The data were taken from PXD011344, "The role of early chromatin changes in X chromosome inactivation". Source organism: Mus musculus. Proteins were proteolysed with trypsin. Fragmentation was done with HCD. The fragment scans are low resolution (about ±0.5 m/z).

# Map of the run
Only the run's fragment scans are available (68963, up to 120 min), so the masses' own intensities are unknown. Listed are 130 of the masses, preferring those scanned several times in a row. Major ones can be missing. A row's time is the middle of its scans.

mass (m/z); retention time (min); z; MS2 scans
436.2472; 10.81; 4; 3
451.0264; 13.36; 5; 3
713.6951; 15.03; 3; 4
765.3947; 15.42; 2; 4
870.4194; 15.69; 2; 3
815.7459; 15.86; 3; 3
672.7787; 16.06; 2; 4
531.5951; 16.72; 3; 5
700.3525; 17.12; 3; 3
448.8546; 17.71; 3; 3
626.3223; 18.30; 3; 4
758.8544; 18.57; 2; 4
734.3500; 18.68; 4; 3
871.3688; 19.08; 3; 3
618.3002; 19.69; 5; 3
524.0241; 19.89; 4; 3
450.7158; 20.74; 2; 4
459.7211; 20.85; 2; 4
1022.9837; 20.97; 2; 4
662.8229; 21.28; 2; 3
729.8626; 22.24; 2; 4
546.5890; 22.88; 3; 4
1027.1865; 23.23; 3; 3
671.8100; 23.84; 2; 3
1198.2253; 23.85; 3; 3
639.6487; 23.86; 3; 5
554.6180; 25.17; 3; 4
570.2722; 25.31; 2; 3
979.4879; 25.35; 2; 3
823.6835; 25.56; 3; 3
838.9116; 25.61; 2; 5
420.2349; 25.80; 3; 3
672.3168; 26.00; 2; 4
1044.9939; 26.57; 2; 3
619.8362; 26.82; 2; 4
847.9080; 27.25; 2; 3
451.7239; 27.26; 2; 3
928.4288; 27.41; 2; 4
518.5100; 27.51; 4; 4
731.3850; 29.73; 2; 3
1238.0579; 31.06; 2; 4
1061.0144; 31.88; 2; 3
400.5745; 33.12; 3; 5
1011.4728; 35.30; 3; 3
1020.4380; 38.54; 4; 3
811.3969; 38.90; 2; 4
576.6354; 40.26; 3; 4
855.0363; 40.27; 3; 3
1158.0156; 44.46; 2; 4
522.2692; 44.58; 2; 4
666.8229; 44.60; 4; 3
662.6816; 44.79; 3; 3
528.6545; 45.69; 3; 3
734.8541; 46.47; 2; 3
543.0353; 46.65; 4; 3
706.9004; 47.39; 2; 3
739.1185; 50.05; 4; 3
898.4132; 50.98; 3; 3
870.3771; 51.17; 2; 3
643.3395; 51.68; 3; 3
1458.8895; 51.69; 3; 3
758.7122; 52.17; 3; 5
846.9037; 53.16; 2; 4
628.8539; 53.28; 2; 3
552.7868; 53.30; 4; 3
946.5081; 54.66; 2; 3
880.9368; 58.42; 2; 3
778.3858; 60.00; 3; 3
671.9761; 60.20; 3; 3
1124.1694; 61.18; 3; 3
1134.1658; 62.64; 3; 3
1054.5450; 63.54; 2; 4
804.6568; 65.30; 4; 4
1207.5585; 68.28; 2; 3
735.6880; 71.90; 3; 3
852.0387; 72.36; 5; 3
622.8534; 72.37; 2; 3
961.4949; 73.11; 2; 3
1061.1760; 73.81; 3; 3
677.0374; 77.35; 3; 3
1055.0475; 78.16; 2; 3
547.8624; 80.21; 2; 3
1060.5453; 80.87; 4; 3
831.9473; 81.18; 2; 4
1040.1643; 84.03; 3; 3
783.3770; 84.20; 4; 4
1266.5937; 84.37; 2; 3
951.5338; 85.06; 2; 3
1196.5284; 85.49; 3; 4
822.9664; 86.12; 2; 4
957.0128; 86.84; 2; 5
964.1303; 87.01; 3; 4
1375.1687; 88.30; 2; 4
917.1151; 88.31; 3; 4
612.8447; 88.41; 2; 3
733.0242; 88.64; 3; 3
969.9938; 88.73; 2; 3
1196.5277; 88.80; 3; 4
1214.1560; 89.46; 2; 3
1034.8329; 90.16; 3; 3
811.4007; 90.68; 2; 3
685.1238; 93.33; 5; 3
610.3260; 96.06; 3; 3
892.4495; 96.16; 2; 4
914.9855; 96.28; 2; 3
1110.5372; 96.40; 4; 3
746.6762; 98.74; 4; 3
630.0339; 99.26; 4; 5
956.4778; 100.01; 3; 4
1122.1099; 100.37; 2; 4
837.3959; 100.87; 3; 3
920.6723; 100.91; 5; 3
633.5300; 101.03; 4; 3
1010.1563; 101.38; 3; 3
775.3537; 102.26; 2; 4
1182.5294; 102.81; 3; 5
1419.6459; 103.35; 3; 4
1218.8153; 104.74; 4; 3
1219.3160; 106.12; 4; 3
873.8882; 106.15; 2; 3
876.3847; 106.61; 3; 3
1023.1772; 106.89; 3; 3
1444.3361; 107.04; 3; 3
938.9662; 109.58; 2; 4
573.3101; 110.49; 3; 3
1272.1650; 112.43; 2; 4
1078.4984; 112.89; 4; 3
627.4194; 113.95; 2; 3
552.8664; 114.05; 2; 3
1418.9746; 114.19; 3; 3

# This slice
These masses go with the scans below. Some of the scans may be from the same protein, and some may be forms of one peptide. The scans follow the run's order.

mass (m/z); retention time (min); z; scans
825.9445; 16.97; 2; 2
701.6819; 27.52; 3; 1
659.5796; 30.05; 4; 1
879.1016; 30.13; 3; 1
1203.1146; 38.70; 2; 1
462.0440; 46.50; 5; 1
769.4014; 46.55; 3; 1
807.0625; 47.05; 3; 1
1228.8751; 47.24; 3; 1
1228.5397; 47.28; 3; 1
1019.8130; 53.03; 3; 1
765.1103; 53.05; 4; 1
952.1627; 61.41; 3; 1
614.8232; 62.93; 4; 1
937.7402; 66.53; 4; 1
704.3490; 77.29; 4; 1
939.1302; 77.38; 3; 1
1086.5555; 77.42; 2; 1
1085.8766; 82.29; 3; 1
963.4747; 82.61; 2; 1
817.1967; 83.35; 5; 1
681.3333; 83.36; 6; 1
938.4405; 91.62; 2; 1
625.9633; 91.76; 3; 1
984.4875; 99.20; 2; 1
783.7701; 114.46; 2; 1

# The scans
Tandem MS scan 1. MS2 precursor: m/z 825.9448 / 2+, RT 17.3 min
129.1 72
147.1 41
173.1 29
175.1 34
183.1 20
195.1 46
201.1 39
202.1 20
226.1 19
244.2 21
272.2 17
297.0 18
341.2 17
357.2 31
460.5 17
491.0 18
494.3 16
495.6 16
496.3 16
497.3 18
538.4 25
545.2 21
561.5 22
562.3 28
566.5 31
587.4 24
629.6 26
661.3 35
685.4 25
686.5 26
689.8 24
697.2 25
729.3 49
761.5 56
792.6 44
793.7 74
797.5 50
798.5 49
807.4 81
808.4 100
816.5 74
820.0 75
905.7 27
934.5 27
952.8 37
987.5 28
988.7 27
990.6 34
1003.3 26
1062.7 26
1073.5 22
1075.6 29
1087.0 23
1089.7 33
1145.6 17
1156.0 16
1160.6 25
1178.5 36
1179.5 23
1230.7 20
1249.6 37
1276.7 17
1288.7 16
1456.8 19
Assignments:
147.1,y1 +K
357.2,y3 +PI
990.6,y10
1089.7,y11 +V
1160.6,y12 +A
1288.7,y13 +Q
1456.8,y15 +PA
729.3,y15(2+)
195.1,b2 +HG
562.3,b6
661.3,b7 +V
129.1,y1-H2O
1276.7,b14-H2O
545.2,b6-NH3 or y5
Matches:
1. HGPAQAVTGTSVTSPIK (prob. 98%)

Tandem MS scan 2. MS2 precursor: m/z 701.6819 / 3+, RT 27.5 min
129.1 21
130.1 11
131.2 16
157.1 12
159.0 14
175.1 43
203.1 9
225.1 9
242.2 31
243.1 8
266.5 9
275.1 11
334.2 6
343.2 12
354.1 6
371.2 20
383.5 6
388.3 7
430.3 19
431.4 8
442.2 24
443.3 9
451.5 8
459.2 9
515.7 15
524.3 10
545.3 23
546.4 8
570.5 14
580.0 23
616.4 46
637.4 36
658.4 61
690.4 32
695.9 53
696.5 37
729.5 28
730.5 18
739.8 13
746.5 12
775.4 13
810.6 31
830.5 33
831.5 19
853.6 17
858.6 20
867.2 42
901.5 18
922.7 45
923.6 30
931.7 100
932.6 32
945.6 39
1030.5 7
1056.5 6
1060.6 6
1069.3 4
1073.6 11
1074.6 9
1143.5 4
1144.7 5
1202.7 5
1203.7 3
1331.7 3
Assignments:
175.1,y1 +R
430.3,y4 +ALA
545.3,y5 +D
616.4,y6 +A
729.5,y7 +L
830.5,y8 +T
1073.6,y10 +QD
1202.7,y11 +E
1331.7,y12 +E
343.2,b3 +RGE
442.2,b4 +V
570.5,b5 +K
901.5,b8 +DSE
451.5,b8(2+)
1030.5,b9 +E
515.7,b9(2+)
580.0,b10(2+) +Q
637.4,b11(2+) +D
459.2,b12(3+) +T
157.1,y1-H2O
1056.5,y10-NH3
129.1,a1
945.6,y17(2+) or y9
695.9,parent-H2O(3+)
431.4,y4 isotope
443.3,b4 isotope
546.4,y5 isotope
1203.7,y11 isotope
Matches:
1. RGEVKDSEEQDTLADALAR (prob. 99%)

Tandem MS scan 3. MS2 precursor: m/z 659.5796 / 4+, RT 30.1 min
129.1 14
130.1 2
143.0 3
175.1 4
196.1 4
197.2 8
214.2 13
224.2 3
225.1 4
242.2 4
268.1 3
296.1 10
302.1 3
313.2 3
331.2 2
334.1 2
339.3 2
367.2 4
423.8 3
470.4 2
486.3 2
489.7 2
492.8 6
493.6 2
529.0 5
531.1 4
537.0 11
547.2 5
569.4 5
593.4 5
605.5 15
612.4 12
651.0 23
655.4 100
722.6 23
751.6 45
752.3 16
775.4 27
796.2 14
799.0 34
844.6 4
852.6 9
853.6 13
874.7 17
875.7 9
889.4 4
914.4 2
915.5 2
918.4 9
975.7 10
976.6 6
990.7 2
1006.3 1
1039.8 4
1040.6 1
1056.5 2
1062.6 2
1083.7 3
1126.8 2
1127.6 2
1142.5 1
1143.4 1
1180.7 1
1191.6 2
Assignments:
175.1,y1 +R
423.8,y7(2+)
537.0,y9(2+) +PE
605.5,y10(2+) +H
492.8,y12(3+) +HE
796.2,y13(2+) +D
531.1,y13(3+)
852.6,y14(2+) +I
918.4,y15(2+) +M
612.4,y15(3+)
651.0,y16(3+) +D
1039.8,y17(2+) +Q
722.6,y18(3+) +S
1126.8,y19(2+) +S
751.6,y19(3+)
775.4,y20(3+) +A
799.0,y21(3+) +A
242.2,b2 +QL
313.2,b3 +A
224.2,b2-H2O
225.1,b2-NH3
296.1,b3-NH3
367.2,b4-NH3
914.4,b9-H2O
214.2,a2
975.7,y8 or y16(2+)
655.4,parent-H2O(4+)
915.5,b9-H2O isotope
Matches:
1. QLAASSQDMIDHEHPESTRLTIR (prob. 99%)

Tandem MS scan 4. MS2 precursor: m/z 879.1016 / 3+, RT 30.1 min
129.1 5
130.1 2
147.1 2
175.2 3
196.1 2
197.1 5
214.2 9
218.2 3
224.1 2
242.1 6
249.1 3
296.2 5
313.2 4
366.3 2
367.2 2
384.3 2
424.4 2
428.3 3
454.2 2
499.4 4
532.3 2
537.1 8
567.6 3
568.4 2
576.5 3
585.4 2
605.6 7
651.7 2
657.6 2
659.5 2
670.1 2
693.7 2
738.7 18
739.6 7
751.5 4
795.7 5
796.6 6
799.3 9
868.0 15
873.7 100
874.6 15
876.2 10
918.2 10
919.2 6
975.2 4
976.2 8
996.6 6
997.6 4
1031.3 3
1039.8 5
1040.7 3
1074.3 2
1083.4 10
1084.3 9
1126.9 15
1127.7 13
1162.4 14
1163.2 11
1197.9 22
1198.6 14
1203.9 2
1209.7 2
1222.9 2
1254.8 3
Same neutral mass as scan 3, at another charge and at about the same time. The peaks in common include that scan's b3, y1, y9(2+), y10(2+), y15(2+), y17(2+), y19(2+) and y19(3+).
Assignments:
175.2,y1 +R
537.1,y9(2+)
1209.7,y10 +H
605.6,y10(2+)
738.7,y12(2+) +HE
918.2,y15(2+) +MID
1039.8,y17(2+) +QD
1083.4,y18(2+) +S
1126.9,y19(2+) +S
751.5,y19(3+)
1162.4,y20(2+) +A
1197.9,y21(2+) +A
242.1,b2 +QL
313.2,b3 +A
384.3,b4 +A
224.1,b2-H2O
296.2,b3-NH3
367.2,b4-NH3
214.2,a2
Matches:
1. QLAASSQDMIDHEHPESTRLTIR (prob. 99%)

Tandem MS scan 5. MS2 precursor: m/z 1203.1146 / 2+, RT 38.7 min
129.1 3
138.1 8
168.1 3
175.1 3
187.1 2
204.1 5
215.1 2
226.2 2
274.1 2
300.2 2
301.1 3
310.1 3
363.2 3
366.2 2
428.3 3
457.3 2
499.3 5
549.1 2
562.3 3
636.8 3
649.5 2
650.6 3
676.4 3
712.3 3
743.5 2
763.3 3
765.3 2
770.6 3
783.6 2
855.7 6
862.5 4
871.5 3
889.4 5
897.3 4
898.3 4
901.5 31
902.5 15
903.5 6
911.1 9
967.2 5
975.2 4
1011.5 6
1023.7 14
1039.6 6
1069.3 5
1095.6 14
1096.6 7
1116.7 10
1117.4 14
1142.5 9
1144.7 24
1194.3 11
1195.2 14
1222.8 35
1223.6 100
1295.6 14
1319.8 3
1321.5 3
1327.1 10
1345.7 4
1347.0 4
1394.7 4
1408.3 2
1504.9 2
Assignments:
175.1,y1 +R
363.2,y3 +ST
562.3,y5 +QA
676.4,y6 +N
901.5,y9 +PGA
1095.6,y11 +GH
1295.6,y13 +AE
1394.7,y14 +V
911.1,y18(2+)
975.2,y19(2+) +Q
1039.6,y20(2+) +E
215.1,b2 +LT
457.3,b4 +LE
770.6,b7 +QGQ
1011.5,b9 +QL
1504.9,b14
310.1,b3-H2O
187.1,a2
300.2,a3
1194.3,parent-H2O(2+)
902.5,y9 isotope
1096.6,y11 isotope
Matches:
1. LTLEQGQQLVAEGHPGANQASTR (prob. 99%)

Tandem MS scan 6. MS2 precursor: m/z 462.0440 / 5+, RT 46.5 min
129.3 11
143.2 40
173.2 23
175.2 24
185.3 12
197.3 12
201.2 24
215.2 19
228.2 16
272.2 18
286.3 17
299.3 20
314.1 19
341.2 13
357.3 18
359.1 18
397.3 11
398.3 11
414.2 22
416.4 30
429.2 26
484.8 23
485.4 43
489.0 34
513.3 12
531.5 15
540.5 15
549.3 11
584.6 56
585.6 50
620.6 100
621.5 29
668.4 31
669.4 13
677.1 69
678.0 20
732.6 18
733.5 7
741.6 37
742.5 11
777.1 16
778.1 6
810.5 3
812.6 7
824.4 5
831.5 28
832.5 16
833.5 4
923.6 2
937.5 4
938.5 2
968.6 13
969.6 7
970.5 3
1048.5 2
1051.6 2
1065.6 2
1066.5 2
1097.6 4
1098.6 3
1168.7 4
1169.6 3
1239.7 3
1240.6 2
Assignments:
175.2,y1 +R
416.4,y3 +IK
531.5,y4 +D
668.4,y5 +H
831.5,y6 +Y
968.6,y7 +H
484.8,y7(2+)
1097.6,y8 +E
549.3,y8(2+)
1168.7,y9 +A
1239.7,y10 +A
620.6,y10(2+)
414.2,y10(3+)
677.1,y11(2+) +L
741.6,y12(2+) +E
777.1,y13(2+) +A
812.6,y14(2+) +A
228.2,b2 +VQ
299.3,b3 +A
513.3,b5 +VD
584.6,b6 +A
286.3,y2-NH3
732.6,y12-H2O(2+)
669.4,y5 isotope
832.5,y6 isotope
969.6,y7 isotope
1098.6,y8 isotope
1169.6,y9 isotope
1240.6,y10 isotope
Matches:
1. VQAVDAVAAELAAEHYHDIKR (prob. 99%)

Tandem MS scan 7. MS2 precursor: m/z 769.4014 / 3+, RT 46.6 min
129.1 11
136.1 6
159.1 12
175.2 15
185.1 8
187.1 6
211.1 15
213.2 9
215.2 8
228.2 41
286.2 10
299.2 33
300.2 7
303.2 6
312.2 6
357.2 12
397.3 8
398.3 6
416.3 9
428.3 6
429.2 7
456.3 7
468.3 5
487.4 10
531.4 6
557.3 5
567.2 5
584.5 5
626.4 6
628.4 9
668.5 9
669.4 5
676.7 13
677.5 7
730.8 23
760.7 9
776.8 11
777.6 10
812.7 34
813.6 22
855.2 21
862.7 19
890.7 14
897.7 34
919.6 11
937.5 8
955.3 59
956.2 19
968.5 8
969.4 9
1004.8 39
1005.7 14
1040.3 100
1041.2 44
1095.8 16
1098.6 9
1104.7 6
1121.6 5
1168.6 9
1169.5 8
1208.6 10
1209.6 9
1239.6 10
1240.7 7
The same neutral mass as scan 6, at another charge and at about the same time. The peaks in common include that scan's y4, y5, y7, y9, y10, y11(2+), y13(2+) and y14(2+).
Assignments:
175.2,y1 +R
303.2,y2 +K
416.3,y3 +I
531.4,y4 +D
668.5,y5 +H
968.5,y7 +HY
1168.6,y9 +AE
1239.6,y10 +A
676.7,y11(2+) +L
776.8,y13(2+) +AE
812.7,y14(2+) +A
897.7,y16(2+) +AV
955.3,y17(2+) +D
1004.8,y18(2+) +V
1040.3,y19(2+) +A
228.2,b2 +VQ
299.2,b3 +A
584.5,b6 +VDA
286.2,y2-NH3
211.1,b2-NH3
567.2,b6-NH3
1121.6,b12-NH3
136.1,imm. Y
669.4,y5 isotope
1169.5,y9 isotope
1240.7,y10 isotope
Matches:
1. VQAVDAVAAELAAEHYHDIKR (prob. 99%)

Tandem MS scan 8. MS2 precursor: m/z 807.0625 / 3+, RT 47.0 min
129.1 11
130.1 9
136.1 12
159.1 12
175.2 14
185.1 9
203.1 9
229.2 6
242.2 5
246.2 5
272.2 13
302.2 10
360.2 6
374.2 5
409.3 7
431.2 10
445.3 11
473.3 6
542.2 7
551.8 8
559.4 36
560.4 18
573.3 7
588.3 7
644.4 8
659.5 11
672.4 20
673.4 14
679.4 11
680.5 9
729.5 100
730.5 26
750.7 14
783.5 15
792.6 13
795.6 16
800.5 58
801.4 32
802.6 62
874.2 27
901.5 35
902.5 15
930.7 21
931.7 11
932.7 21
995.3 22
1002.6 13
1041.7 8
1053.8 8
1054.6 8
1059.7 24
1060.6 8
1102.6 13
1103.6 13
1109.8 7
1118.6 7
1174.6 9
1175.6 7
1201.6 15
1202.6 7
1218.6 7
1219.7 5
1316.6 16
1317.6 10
Assignments:
175.2,y1 +R
246.2,y2 +A
374.2,y3 +Q
445.3,y4 +A
559.4,y5 +N
672.4,y6 +I
729.5,y7 +G
800.5,y8 +A
901.5,y9 +T
1002.6,y10 +T
1103.6,y11 +T
1218.6,y12 +D
659.5,y13(2+) +V
874.2,y17(2+)
930.7,y18(2+) +L
995.3,y19(2+) +E
1059.7,y20(2+) +E
203.1,b2 +SD
302.2,b3 +V
431.2,b4 +E
1102.6,b10
551.8,b10(2+)
1201.6,b11 +V
1316.6,b12 +D
229.2,y2-NH3
783.5,y8-NH3
185.1,b2-H2O
542.2,b5-H2O
730.5,y7 isotope
801.4,y8 isotope
902.5,y9 isotope
1202.6,b11 isotope
1219.7,y12 isotope
1317.6,b12 isotope
Matches:
1. SDVEELASRDVDTTTAGINAQAR (prob. 99%)

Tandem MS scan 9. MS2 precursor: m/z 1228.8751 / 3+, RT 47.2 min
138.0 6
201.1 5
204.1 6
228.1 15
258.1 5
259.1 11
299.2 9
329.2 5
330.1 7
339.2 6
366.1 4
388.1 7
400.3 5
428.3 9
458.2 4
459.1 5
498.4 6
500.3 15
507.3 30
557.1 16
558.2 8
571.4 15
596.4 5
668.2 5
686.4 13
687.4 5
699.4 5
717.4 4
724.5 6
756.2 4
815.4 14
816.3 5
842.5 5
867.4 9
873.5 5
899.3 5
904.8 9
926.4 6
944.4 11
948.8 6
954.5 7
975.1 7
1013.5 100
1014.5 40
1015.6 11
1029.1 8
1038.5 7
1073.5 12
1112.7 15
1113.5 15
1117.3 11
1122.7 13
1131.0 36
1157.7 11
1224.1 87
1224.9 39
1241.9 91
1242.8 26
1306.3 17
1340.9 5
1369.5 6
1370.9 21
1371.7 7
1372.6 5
Assignments:
138.0,y2(2+) +KK
500.3,y4 +PQ
571.4,y5 +A
1013.5,y9
507.3,y9(2+)
1112.7,y10 +V
842.5,y15(2+)
1029.1,y18(2+) +DEE
1157.7,y21(2+) +AGE
1241.9,y23(2+) +PA
1306.3,y24(2+) +E
1370.9,y25(2+) +E
228.1,b3 +GAV
299.2,b4 +A
428.3,b5 +E
944.4,b9
1073.5,b10 +E
258.1,y2-NH3
668.2,b7-H2O
926.4,b9-H2O
400.3,a5
557.1,y10(2+) or b6
686.4,y6 or b7
815.4,b8 or y7
1014.5,y9 isotope
Matches:
1. GAVAEEEEEEEPAAGEDEELEEEAVPTEDAPQKK isolated at M+1 (prob. 90%)

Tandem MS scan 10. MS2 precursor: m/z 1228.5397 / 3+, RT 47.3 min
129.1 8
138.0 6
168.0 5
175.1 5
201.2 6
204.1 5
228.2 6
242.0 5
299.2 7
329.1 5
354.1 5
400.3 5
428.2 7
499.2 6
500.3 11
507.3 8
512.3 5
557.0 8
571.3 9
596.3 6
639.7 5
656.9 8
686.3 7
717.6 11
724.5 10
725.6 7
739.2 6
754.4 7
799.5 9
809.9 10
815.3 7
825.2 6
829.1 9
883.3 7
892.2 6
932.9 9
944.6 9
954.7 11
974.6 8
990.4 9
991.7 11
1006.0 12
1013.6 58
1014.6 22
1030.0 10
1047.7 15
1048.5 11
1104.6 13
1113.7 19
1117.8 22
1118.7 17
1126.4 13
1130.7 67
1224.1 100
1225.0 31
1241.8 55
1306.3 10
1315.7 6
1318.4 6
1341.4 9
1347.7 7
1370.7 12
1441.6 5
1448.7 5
Assignments:
500.3,y4
571.3,y5 +A
1013.6,y9
507.3,y9(2+)
656.9,y12(2+) +EAV
1241.8,y23(2+)
1306.3,y24(2+) +E
228.2,b3 +GAV
299.2,b4 +A
428.2,b5 +E
944.6,b9
400.3,a5
557.0,y10(2+) or b6
1370.7,y25(2+) or b13
1014.6,y9 isotope
Matches:
1. GAVAEEEEEEEPAAGEDEELEEEAVPTEDAPQKK (prob. 99%)

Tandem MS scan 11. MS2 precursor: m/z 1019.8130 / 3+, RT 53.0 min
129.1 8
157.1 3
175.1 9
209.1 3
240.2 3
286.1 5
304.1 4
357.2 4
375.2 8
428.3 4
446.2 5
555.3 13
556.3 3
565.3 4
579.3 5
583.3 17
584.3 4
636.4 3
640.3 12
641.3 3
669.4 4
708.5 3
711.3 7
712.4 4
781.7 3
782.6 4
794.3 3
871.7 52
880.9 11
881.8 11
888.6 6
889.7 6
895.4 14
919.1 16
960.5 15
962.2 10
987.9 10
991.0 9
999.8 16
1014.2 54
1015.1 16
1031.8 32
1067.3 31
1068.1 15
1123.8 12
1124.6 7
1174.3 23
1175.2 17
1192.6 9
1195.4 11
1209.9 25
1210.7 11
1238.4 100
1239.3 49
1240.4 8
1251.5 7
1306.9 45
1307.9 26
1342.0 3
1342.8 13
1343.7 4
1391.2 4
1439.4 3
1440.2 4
Assignments:
579.3,y5
1067.3,y19(2+)
1123.8,y20(2+) +L
1174.3,y21(2+) +T
1209.9,y22(2+) +A
1238.4,y23(2+) +G
1306.9,y24(2+) +H
871.7,y24(3+)
895.4,y25(3+) +A
919.1,y26(3+) +A
991.0,y28(3+) +SE
304.1,b3 +SSE
375.2,b4 +A
446.2,b5 +A
583.3,b6 +H
640.3,b7 +G
711.3,b8 +A
880.9,y16-H2O(2+)
286.1,b3-H2O
357.2,b4-H2O
428.3,b5-H2O
565.3,b6-H2O
794.3,b9-H2O
555.3,a6
175.1,y1 or b2
962.2,y27(3+) or b28(3+)
1014.2,parent-H2O(3+)
584.3,b6 isotope
641.3,b7 isotope
712.4,b8 isotope
Matches:
1. SSEAAHGATLPTRGPELSAQEQMEGMLCR (prob. 99%)

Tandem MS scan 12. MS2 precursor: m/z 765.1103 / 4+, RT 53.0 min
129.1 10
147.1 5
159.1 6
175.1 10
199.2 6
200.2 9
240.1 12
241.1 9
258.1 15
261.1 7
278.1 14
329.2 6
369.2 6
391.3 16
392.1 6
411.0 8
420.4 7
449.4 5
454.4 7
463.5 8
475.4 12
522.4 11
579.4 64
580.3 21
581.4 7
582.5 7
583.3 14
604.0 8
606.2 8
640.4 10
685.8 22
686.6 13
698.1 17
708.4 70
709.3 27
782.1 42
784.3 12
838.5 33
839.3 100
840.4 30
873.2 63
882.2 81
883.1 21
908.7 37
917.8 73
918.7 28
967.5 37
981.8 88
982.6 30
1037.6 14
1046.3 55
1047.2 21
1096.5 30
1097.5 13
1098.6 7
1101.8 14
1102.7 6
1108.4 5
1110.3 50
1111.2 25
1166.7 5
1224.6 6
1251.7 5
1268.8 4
Assignments:
278.1,y2 +CR
391.3,y3 +L
522.4,y4 +M
579.4,y5 +G
708.4,y6 +E
839.3,y7 +M
420.4,y7(2+)
967.5,y8 +Q
1096.5,y9 +E
1224.6,y10 +Q
583.3,b6
463.5,b10(2+)
782.1,b16(2+)
838.5,b17(2+) +L
882.2,b18(2+) +S
917.8,b19(2+) +A
981.8,b20(2+) +Q
1046.3,b21(2+) +E
698.1,b21(3+)
1110.3,b22(2+) +Q
1268.8,b25(2+) +MEG
261.1,y2-NH3
873.2,b18-H2O(2+)
908.7,b19-H2O(2+)
1166.7,b23-H2O(2+)
147.1,a2
1251.7,a13
175.1,b2 or y1
640.4,b7 or b13(2+)
392.1,y3 isotope
580.3,y5 isotope
709.3,y6 isotope
840.4,y7 isotope
1097.5,y9 isotope
Matches:
1. SSEAAHGATLPTRGPELSAQEQMEGMLCR (prob. 99%)

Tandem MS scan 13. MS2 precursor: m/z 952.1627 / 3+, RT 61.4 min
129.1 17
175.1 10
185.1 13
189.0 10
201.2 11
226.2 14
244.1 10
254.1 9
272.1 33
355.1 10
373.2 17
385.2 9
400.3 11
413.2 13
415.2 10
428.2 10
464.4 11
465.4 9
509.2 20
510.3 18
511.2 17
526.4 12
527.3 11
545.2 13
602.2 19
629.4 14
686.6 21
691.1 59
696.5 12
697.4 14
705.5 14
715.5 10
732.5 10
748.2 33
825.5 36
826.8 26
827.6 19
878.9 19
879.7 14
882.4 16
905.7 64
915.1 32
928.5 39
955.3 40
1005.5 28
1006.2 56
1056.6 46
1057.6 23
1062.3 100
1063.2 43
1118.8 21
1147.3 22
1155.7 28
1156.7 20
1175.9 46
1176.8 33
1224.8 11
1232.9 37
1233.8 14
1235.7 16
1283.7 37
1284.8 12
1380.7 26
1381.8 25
Assignments:
175.1,y1 +R
272.1,y2 +P
400.3,y3 +K
629.4,y5 +TQ
825.5,y7 +PV
928.5,y8 +C
1056.6,y9 +Q
1155.7,y10 +V
1283.7,y12 +GA
1380.7,y13 +P
691.1,y13(2+)
748.2,y14(2+) +N
905.7,y17(2+) +SID
955.3,y18(2+) +V
1005.5,y19(2+) +T
1062.3,y20(2+) +L
1118.8,y21(2+) +I
1147.3,y22(2+) +G
1175.9,y23(2+) +G
1232.9,y24(2+) +N
189.0,b2 +TS
254.1,y2-H2O
373.2,b4-H2O
545.2,b6-NH3
602.2,b7-NH3
1057.6,y9 isotope
1156.7,y10 isotope
1284.8,y12 isotope
1381.8,y13 isotope
Matches:
1. TSTTNGGILTVSIDNPGAVQCPVTQKPR (prob. 99%)

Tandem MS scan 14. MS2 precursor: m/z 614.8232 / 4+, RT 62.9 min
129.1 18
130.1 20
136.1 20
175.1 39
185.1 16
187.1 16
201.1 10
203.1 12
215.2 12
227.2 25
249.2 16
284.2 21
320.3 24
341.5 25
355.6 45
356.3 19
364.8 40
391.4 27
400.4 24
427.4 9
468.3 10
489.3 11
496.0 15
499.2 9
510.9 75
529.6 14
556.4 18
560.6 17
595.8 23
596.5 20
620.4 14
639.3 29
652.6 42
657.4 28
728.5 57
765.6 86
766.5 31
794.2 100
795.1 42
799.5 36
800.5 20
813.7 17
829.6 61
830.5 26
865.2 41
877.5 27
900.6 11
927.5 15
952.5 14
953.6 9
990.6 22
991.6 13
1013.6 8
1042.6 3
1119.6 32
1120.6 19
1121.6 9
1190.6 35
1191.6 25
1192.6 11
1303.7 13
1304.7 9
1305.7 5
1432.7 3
Assignments:
175.1,y1 +R
489.3,y3 +WK
620.4,y4 +M
877.5,y6 +QE
990.6,y7 +L
496.0,y7(2+)
1119.6,y8 +E
560.6,y8(2+)
1190.6,y9 +A
1303.7,y10 +L
652.6,y10(2+)
1432.7,y11 +E
765.6,y12(2+) +P
510.9,y12(3+)
794.2,y13(2+) +G
829.6,y14(2+) +A
865.2,y15(2+) +A
900.6,y16(2+) +A
499.2,b4
556.4,b5 +G
657.4,b6 +T
728.5,b7 +A
364.8,b7(2+)
799.5,b8 +A
400.4,b8(2+)
927.5,b10 +AG
639.3,b6-H2O
800.5,b8 isotope
991.6,y7 isotope
1120.6,y8 isotope
1191.6,y9 isotope
1304.7,y10 isotope
Matches:
1. QRTLGTAAAGPELAELQEMWKR (prob. 98%)

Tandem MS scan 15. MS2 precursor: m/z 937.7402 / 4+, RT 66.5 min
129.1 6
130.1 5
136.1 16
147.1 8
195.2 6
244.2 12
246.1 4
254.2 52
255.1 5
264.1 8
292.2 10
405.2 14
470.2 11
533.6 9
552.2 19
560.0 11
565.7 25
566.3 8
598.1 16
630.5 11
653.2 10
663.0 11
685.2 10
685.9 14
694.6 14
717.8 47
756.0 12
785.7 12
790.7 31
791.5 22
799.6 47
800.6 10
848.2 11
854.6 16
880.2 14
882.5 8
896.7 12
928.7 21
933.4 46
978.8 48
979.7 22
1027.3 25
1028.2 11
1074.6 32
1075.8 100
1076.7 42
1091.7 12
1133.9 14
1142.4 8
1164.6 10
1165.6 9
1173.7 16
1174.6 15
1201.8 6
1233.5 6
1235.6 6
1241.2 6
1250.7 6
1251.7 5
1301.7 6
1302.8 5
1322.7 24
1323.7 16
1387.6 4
Assignments:
147.1,y1 +K
246.1,y2 +V
854.6,y8
1074.6,y10 +GY
1173.7,y11 +V
1301.7,y12 +Q
978.8,y18(2+)
1027.3,y19(2+) +P
1075.8,y20(2+) +P
717.8,y20(3+)
292.2,b2 +QY
405.2,b3 +L
1250.7,b11
1387.6,b12 +H
694.6,b12(2+)
799.6,b14(2+) +PL
848.2,b15(2+) +P
896.7,b16(2+) +P
630.5,b17(3+) +P
663.0,b18(3+) +P
1091.7,b20(2+) +PV
1142.4,b21(2+) +T
129.1,y1-H2O
1233.5,b11-NH3
264.1,a2
933.4,parent-H2O(4+)
136.1,imm. Y
1251.7,b11 isotope
1302.8,y12 isotope
Matches:
1. QYLSSHSSVFNHPLPPPPPVTYQVGYGHLSTLVK isolated at M+1 (prob. 90%)

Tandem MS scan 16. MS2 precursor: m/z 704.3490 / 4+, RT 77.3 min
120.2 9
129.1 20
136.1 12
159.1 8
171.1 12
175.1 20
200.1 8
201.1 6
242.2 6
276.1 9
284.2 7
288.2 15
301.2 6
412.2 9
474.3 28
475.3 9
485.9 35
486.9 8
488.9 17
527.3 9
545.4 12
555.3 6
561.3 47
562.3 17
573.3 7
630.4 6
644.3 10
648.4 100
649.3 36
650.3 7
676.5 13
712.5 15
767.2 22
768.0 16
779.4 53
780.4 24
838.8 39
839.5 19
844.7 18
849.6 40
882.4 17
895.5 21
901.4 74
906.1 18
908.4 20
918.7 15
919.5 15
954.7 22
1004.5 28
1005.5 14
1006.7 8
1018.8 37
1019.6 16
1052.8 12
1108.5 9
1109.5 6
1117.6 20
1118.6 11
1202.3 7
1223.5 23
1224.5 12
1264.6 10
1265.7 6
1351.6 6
Assignments:
175.1,y1 +R
288.2,y2 +L
474.3,y3 +W
561.3,y4 +S
648.4,y5 +S
779.4,y6 +M
908.4,y7 +E
1108.5,y9 +EA
1223.5,y10 +D
1351.6,y11 +K
676.5,y11(2+)
849.6,y14(2+) +FQA
906.1,y15(2+) +L
1202.3,y20(2+)
882.4,y22(3+) +LQ
901.4,y23(3+) +G
171.1,b2 +LG
284.2,b3 +L
412.2,b4 +Q
527.3,b5 +D
712.5,b7 +GK
1004.5,b9 +EY
1117.6,b10 +L
918.7,b16(2+)
1018.8,b18(2+) +AE
630.4,y5-H2O
120.2,imm. F
136.1,imm. Y
159.1,imm. W
475.3,y3 isotope
562.3,y4 isotope
649.3,y5 isotope
780.4,y6 isotope
1005.5,b9 isotope
1109.5,y9 isotope
1118.6,b10 isotope
1224.5,y10 isotope
Matches:
1. LGLQDGKEYLFQAKDEAEMSSWLR (prob. 99%)

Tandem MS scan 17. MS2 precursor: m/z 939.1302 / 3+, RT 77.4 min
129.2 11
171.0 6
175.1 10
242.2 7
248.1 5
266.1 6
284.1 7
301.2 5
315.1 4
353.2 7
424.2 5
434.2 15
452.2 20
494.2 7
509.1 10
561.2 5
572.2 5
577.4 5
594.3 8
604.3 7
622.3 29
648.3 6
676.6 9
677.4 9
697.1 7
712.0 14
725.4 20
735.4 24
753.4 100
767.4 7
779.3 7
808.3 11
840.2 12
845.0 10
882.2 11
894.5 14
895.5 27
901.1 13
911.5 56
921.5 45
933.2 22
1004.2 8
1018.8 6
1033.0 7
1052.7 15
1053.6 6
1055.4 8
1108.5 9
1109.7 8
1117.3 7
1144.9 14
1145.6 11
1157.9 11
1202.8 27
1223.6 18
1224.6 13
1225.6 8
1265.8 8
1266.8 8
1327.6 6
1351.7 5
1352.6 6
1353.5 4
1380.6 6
Assignments:
175.1,y1 +R
561.2,y4 +SWL
648.3,y5 +S
779.3,y6 +M
1108.5,y9 +EAE
1223.6,y10 +D
1351.7,y11 +K
676.6,y11(2+)
712.0,y12(2+) +A
1144.9,y19(2+)
882.2,y22(3+) +LQD
901.1,y23(3+) +G
171.0,b2 +LG
284.1,b3 +L
697.1,b12(2+)
1018.8,b18(2+)
266.1,b3-H2O
509.1,b5-H2O
845.0,b15-H2O(2+)
933.2,parent-H2O(3+)
1224.6,y10 isotope
Matches:
1. LGLQDGKEYLFQAKDEAEMSSWLR isolated at M+1 (prob. 75%)
2. LGLQDGKEYLFQ(+0.98)AKDEAEMSSWLR (prob. 10%)
A deamidated peptide is hard to tell from a heavier isotope of the unmodified one.

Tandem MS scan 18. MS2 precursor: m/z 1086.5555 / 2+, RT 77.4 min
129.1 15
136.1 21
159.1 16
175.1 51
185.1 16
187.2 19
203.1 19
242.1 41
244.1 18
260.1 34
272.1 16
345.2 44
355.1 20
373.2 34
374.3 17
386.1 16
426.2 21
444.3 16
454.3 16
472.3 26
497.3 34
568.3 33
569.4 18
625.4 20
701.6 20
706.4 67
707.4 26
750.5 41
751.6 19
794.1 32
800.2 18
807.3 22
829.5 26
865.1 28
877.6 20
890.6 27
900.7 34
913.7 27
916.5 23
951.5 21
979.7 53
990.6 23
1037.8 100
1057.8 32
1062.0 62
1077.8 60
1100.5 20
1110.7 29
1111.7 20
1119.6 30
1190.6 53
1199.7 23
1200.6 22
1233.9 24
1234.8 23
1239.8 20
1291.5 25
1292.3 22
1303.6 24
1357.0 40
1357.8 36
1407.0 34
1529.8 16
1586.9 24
Relative to scan 14, this peptide measures about 284.17 Da lighter. Recurring here: scan 14's y7, y8, y9, y10, y13(2+), y14(2+), y15(2+) and y16(2+). Moved by the same mass: that scan's b5 to 272.1 (b3 here), b6 to 373.2 (b4 here), b7 to 444.3 (b5 here).
Assignments:
175.1,y1 +R
877.6,y6
990.6,y7 +L
1119.6,y8 +E
1190.6,y9 +A
1303.6,y10 +L
1529.8,y12 +PE
1586.9,y13 +G
794.1,y13(2+)
829.5,y14(2+) +A
865.1,y15(2+) +A
900.7,y16(2+) +A
979.7,y18(2+) +GT
272.1,b3 +TLG
373.2,b4 +T
444.3,b5 +A
472.3,y3-NH3
355.1,b4-H2O
426.2,b5-H2O
497.3,b6-H2O
568.3,b7-H2O
625.4,b8-H2O
187.2,a2
244.1,a3
345.2,a4
1077.8,parent-H2O(2+)
159.1,imm. W
Matches:
1. TLGTAAAGPELAELQEMWKR (prob. 99%)

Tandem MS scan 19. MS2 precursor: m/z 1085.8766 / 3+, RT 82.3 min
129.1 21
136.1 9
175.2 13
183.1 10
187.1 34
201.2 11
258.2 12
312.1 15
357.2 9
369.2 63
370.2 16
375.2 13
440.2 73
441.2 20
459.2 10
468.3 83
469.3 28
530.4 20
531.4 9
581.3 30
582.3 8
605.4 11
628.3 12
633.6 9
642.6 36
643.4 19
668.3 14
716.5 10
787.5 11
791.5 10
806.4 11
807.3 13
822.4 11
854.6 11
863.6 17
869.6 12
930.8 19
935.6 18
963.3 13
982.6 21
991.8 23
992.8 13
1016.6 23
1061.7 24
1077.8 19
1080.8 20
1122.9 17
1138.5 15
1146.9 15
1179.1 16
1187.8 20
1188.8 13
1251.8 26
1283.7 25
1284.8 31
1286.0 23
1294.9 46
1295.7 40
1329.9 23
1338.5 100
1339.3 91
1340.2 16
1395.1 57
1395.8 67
Assignments:
459.2,y4
530.4,y5 +A
716.5,y7 +AD
787.5,y8 +A
1283.7,y13
642.6,y13(2+)
991.8,y19(2+)
1122.9,y21(2+) +YV
1294.9,y24(2+) +SQE
863.6,y24(3+)
1338.5,y25(2+) +S
1395.1,y26(2+) +L
963.3,y27(3+) +V
183.1,b2 +(-17.03)-QA
312.1,b3 +E
369.2,b4 +G
468.3,b5 +V
581.3,b6 +L
668.3,b7 +S
806.4,b15(2+)
129.1,y1-H2O
258.2,y2-NH3
628.3,y6-NH3
440.2,a5
982.6,y28(3+) or y19-H2O(2+)
136.1,imm. Y
370.2,b4 isotope
469.3,b5 isotope
531.4,y5 isotope
582.3,b6 isotope
Matches:
1. (-17.03)-QAEGVLSSQEYVLSHTEMPGTLQAADAAIKK (prob. 90%)

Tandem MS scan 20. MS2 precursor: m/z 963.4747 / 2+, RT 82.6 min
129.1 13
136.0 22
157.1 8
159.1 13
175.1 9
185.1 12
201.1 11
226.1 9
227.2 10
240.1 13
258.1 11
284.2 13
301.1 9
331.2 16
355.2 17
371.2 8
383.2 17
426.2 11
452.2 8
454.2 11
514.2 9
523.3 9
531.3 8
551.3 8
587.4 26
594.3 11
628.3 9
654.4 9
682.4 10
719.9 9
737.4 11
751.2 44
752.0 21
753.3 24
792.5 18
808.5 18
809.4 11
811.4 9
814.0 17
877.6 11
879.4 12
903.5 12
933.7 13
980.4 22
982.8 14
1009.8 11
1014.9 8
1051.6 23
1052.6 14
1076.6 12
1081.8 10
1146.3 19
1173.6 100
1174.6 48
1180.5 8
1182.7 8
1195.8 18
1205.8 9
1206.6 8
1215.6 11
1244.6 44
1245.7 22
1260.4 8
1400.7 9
Assignments:
175.1,y1 +R
1076.6,y10
1173.6,y11 +P
587.4,y11(2+)
1244.6,y12 +A
1400.7,y14 +GV
814.0,y16(2+) +PE
682.4,b7
753.3,b8 +A
157.1,y1-H2O
159.1,a2
654.4,a7
1174.6,y11 isotope
1245.7,y12 isotope
Matches:
1. ADLPEGVAPPGLSPAEFCR (prob. 90%)

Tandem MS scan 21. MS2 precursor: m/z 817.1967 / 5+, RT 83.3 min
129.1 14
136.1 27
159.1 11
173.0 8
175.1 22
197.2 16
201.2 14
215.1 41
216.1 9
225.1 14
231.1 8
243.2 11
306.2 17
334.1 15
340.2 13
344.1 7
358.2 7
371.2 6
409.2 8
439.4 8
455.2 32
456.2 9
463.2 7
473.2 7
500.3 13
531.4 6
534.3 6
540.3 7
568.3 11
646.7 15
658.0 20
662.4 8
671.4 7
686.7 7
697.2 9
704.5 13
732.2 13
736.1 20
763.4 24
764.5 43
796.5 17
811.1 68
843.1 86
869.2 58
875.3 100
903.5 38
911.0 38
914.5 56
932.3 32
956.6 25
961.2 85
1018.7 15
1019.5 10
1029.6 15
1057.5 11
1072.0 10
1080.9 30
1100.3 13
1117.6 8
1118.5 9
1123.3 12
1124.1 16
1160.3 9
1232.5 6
Assignments:
531.4,y4
662.4,y5 +M
763.4,y6 +T
500.3,y8(2+) +HV
646.7,y10(2+) +YE
796.5,y13(2+) +GQD
686.7,y17(3+)
1018.7,y26(3+)
1080.9,y27(3+) +W
1123.3,y28(3+) +Q
243.2,b2 +EL
358.2,b3 +D
473.2,b4 +D
129.1,y1-H2O
225.1,b2-H2O
340.2,b3-H2O
455.2,b4-H2O
568.3,b5-H2O
697.2,b6-H2O
215.1,a2
843.1,b13(2+) or y22(3+)
1029.6,y17(2+) or b8
136.1,imm. Y
159.1,imm. W
456.2,b4-H2O isotope
Matches:
1. ELDDLEQWIQEREVVAASHELGQDYEHVTMLRDK (prob. 90%)

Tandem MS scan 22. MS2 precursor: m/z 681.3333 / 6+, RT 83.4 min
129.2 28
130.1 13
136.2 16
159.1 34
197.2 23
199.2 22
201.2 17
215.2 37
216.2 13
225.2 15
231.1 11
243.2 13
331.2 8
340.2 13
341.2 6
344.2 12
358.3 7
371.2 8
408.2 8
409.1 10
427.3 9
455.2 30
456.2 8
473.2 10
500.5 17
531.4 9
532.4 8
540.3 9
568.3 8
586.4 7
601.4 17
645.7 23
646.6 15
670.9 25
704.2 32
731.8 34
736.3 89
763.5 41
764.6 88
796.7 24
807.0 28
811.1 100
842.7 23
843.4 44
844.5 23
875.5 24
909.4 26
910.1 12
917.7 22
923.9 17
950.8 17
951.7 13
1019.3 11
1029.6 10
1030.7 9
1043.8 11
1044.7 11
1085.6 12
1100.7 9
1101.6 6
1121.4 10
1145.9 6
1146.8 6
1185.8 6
Assignments:
531.4,y4
763.5,y6 +TM
500.5,y8(2+) +HV
704.2,y11(2+) +DYE
796.7,y13(2+) +GQ
917.7,y15(2+) +EL
1100.7,y19(2+)
243.2,b2 +EL
358.3,b3 +D
473.2,b4 +D
586.4,b5 +L
843.4,b7 +EQ
129.2,y1-H2O
225.2,b2-H2O
340.2,b3-H2O
455.2,b4-H2O
568.3,b5-H2O
215.2,a2
1029.6,y17(2+) or b8
136.2,imm. Y
159.1,imm. W
456.2,b4-H2O isotope
844.5,b7 isotope
Matches:
1. ELDDLEQWIQEREVVAASHELGQDYEHVTMLRDK isolated at M+1 (prob. 90%)

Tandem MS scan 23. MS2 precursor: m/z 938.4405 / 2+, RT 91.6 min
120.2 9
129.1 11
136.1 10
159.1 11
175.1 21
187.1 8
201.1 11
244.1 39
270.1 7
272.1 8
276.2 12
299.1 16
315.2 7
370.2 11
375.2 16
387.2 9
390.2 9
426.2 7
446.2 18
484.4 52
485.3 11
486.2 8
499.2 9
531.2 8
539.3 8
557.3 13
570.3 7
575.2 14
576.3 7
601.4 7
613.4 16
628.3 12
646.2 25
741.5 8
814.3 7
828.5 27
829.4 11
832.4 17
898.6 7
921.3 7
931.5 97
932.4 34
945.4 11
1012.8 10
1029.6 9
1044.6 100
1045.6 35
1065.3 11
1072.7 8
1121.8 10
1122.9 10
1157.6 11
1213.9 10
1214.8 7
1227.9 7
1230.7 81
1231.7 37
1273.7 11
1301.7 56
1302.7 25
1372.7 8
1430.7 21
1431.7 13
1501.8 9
Assignments:
175.1,y1 +R
387.2,y3 +LV
484.4,y4 +P
613.4,y5 +E
741.5,y6 +Q
828.5,y7 +S
931.5,y8 +C
1044.6,y9 +L
1230.7,y10 +W
1301.7,y11 +A
1430.7,y12 +E
1501.8,y13 +A
187.1,b2 +DA
244.1,b3 +G
375.2,b4 +M
446.2,b5 +A
575.2,b6 +E
646.2,b7 +A
832.4,b8 +W
945.4,b9 +L
370.2,y3-NH3
557.3,b6-H2O
628.3,b7-H2O
814.3,b8-H2O
485.3,y4 isotope
576.3,b6 isotope
829.4,y7 isotope
932.4,y8 isotope
1045.6,y9 isotope
1231.7,y10 isotope
1302.7,y11 isotope
1431.7,y12 isotope
Matches:
1. DAGMAEAWLCSQEPLVR (prob. 99%)

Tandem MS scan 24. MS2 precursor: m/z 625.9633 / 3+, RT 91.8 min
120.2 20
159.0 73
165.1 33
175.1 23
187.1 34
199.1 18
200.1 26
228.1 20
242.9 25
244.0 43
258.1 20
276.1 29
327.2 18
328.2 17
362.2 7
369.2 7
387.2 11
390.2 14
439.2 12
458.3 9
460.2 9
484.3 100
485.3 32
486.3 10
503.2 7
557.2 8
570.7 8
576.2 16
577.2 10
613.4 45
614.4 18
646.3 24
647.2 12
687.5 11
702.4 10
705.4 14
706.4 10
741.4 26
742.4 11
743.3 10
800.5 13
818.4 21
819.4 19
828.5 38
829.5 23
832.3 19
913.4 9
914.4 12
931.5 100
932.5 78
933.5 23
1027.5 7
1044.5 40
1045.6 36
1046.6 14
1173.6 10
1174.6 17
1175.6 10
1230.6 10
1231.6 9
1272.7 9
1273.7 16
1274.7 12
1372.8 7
The same neutral mass as scan 23, at another charge and at about the same time. The peaks in common include that scan's y3, y4, y5, y6, y7, y8, y9 and y10.
Assignments:
175.1,y1 +R
387.2,y3 +LV
484.3,y4 +P
242.9,y4(2+)
613.4,y5 +E
741.4,y6 +Q
828.5,y7 +S
931.5,y8 +C
1044.5,y9 +L
1230.6,y10 +W
187.1,b2 +DA
244.0,b3 +G
646.3,b7
832.3,b8 +W
369.2,y3-H2O
362.2,y6-H2O(2+)
913.4,y8-H2O
914.4,y8-NH3
1027.5,y9-NH3
557.2,b6-H2O
159.0,imm. W
485.3,y4 isotope
614.4,y5 isotope
647.2,b7 isotope
742.4,y6 isotope
829.5,y7 isotope
1231.6,y10 isotope
Matches:
1. DAGMAEAWLCSQEPLVR (prob. 99%)

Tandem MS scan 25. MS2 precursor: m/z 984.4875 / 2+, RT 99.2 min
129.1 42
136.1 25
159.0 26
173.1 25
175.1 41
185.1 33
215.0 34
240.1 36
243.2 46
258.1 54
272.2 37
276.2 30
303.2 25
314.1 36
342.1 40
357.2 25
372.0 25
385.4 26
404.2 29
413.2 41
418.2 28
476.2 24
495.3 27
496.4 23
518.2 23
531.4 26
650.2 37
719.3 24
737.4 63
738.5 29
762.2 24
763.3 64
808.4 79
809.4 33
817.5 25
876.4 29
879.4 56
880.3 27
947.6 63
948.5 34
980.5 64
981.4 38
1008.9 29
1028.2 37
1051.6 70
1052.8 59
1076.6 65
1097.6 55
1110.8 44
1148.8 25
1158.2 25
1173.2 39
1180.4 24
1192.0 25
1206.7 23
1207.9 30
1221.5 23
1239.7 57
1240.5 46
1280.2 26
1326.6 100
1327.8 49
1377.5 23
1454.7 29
Assignments:
175.1,y1 +R
276.2,y2 +T
418.2,y4 +AA
531.4,y5 +L
763.3,y7 +CE
876.4,y8 +L
947.6,y9 +A
1076.6,y10 +E
1239.7,y11 +Y
1326.6,y12 +S
1454.7,y13 +Q
272.2,b3 +VAT
385.4,b4 +L
357.2,a4
136.1,imm. Y
948.5,y9 isotope
1240.5,y11 isotope
1327.8,y12 isotope
Matches:
1. VATLEQSYEALCELAATR (prob. 99%)

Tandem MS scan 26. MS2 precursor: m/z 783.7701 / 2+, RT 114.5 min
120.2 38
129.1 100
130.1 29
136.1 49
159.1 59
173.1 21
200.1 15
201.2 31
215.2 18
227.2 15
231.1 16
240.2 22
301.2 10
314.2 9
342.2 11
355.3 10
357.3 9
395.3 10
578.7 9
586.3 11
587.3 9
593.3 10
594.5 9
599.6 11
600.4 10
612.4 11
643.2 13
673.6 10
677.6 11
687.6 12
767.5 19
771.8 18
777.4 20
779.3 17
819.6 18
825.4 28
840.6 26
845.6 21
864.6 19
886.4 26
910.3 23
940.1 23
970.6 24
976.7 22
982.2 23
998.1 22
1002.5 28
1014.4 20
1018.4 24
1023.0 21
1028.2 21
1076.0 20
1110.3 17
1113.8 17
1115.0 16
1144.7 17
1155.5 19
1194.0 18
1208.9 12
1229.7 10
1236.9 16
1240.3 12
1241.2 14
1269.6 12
Assignments: nothing assigned
Matches: not identified

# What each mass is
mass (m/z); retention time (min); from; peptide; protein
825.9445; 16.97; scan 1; HGPAQAVTGTSVTSPIK; Ccnt2
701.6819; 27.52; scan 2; RGEVKDSEEQDTLADALAR; Utp20
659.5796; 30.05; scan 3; QLAASSQDMIDHEHPESTRLTIR; Sptbn2
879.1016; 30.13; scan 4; QLAASSQDMIDHEHPESTRLTIR; Sptbn2
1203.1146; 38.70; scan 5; LTLEQGQQLVAEGHPGANQASTR; Sptbn2
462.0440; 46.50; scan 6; VQAVDAVAAELAAEHYHDIKR; Sptbn2
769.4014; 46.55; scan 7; VQAVDAVAAELAAEHYHDIKR; Sptbn2
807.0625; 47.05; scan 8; SDVEELASRDVDTTTAGINAQAR; Radil
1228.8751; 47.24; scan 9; GAVAEEEEEEEPAAGEDEELEEEAVPTEDAPQKK isolated at M+1; Utp20
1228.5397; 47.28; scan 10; GAVAEEEEEEEPAAGEDEELEEEAVPTEDAPQKK; Utp20
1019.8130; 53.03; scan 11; SSEAAHGATLPTRGPELSAQEQMEGMLCR; Sptbn2
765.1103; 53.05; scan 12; SSEAAHGATLPTRGPELSAQEQMEGMLCR; Sptbn2
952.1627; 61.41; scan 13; TSTTNGGILTVSIDNPGAVQCPVTQKPR; Fyttd1
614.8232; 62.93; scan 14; QRTLGTAAAGPELAELQEMWKR; Sptbn2
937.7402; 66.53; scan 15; QYLSSHSSVFNHPLPPPPPVTYQVGYGHLSTLVK isolated at M+1; Ccnt2
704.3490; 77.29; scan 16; LGLQDGKEYLFQAKDEAEMSSWLR; Sptbn2
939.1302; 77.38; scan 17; LGLQDGKEYLFQAKDEAEMSSWLR isolated at M+1 (uncertain); Sptbn2
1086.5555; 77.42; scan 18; TLGTAAAGPELAELQEMWKR; Sptbn2
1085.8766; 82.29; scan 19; (-17.03)-QAEGVLSSQEYVLSHTEMPGTLQAADAAIKK; Sptbn2
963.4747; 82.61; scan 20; ADLPEGVAPPGLSPAEFCR; Rhot2
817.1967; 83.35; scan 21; ELDDLEQWIQEREVVAASHELGQDYEHVTMLRDK; Sptbn2
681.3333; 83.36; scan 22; ELDDLEQWIQEREVVAASHELGQDYEHVTMLRDK isolated at M+1; Sptbn2
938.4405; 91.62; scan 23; DAGMAEAWLCSQEPLVR; Sptbn2
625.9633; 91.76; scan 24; DAGMAEAWLCSQEPLVR; Sptbn2
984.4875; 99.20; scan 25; VATLEQSYEALCELAATR; Sptbn2
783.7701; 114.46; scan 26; no label; -

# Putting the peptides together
- Scans 1 and 15: 2 peptides of Cyclin-T2 (Ccnt2, Q7TQK0). These scans cover residues 464-480 and 646-679 of its 723 residues.
- Scans 2, 9 and 10: 2 peptides of Small subunit processome component 20 homolog (Utp20, Q5XG71). These scans cover residues 873-906 and 2575-2593 of its 2788 residues.
- Scans 3, 4, 5, 6, 7, 11, 12, 14, 16, 17, 18, 19, 21, 22, 23, 24 and 25: 11 peptides of Spectrin beta chain (Sptbn2, Q68FG2). These scans cover residues 481-501, 616-633, 699-721, 1183-1213, 1551-1572, 1646-1668, 1702-1735, 2021-2037, 2199-2227 and 2298-2321 of its 2388 residues.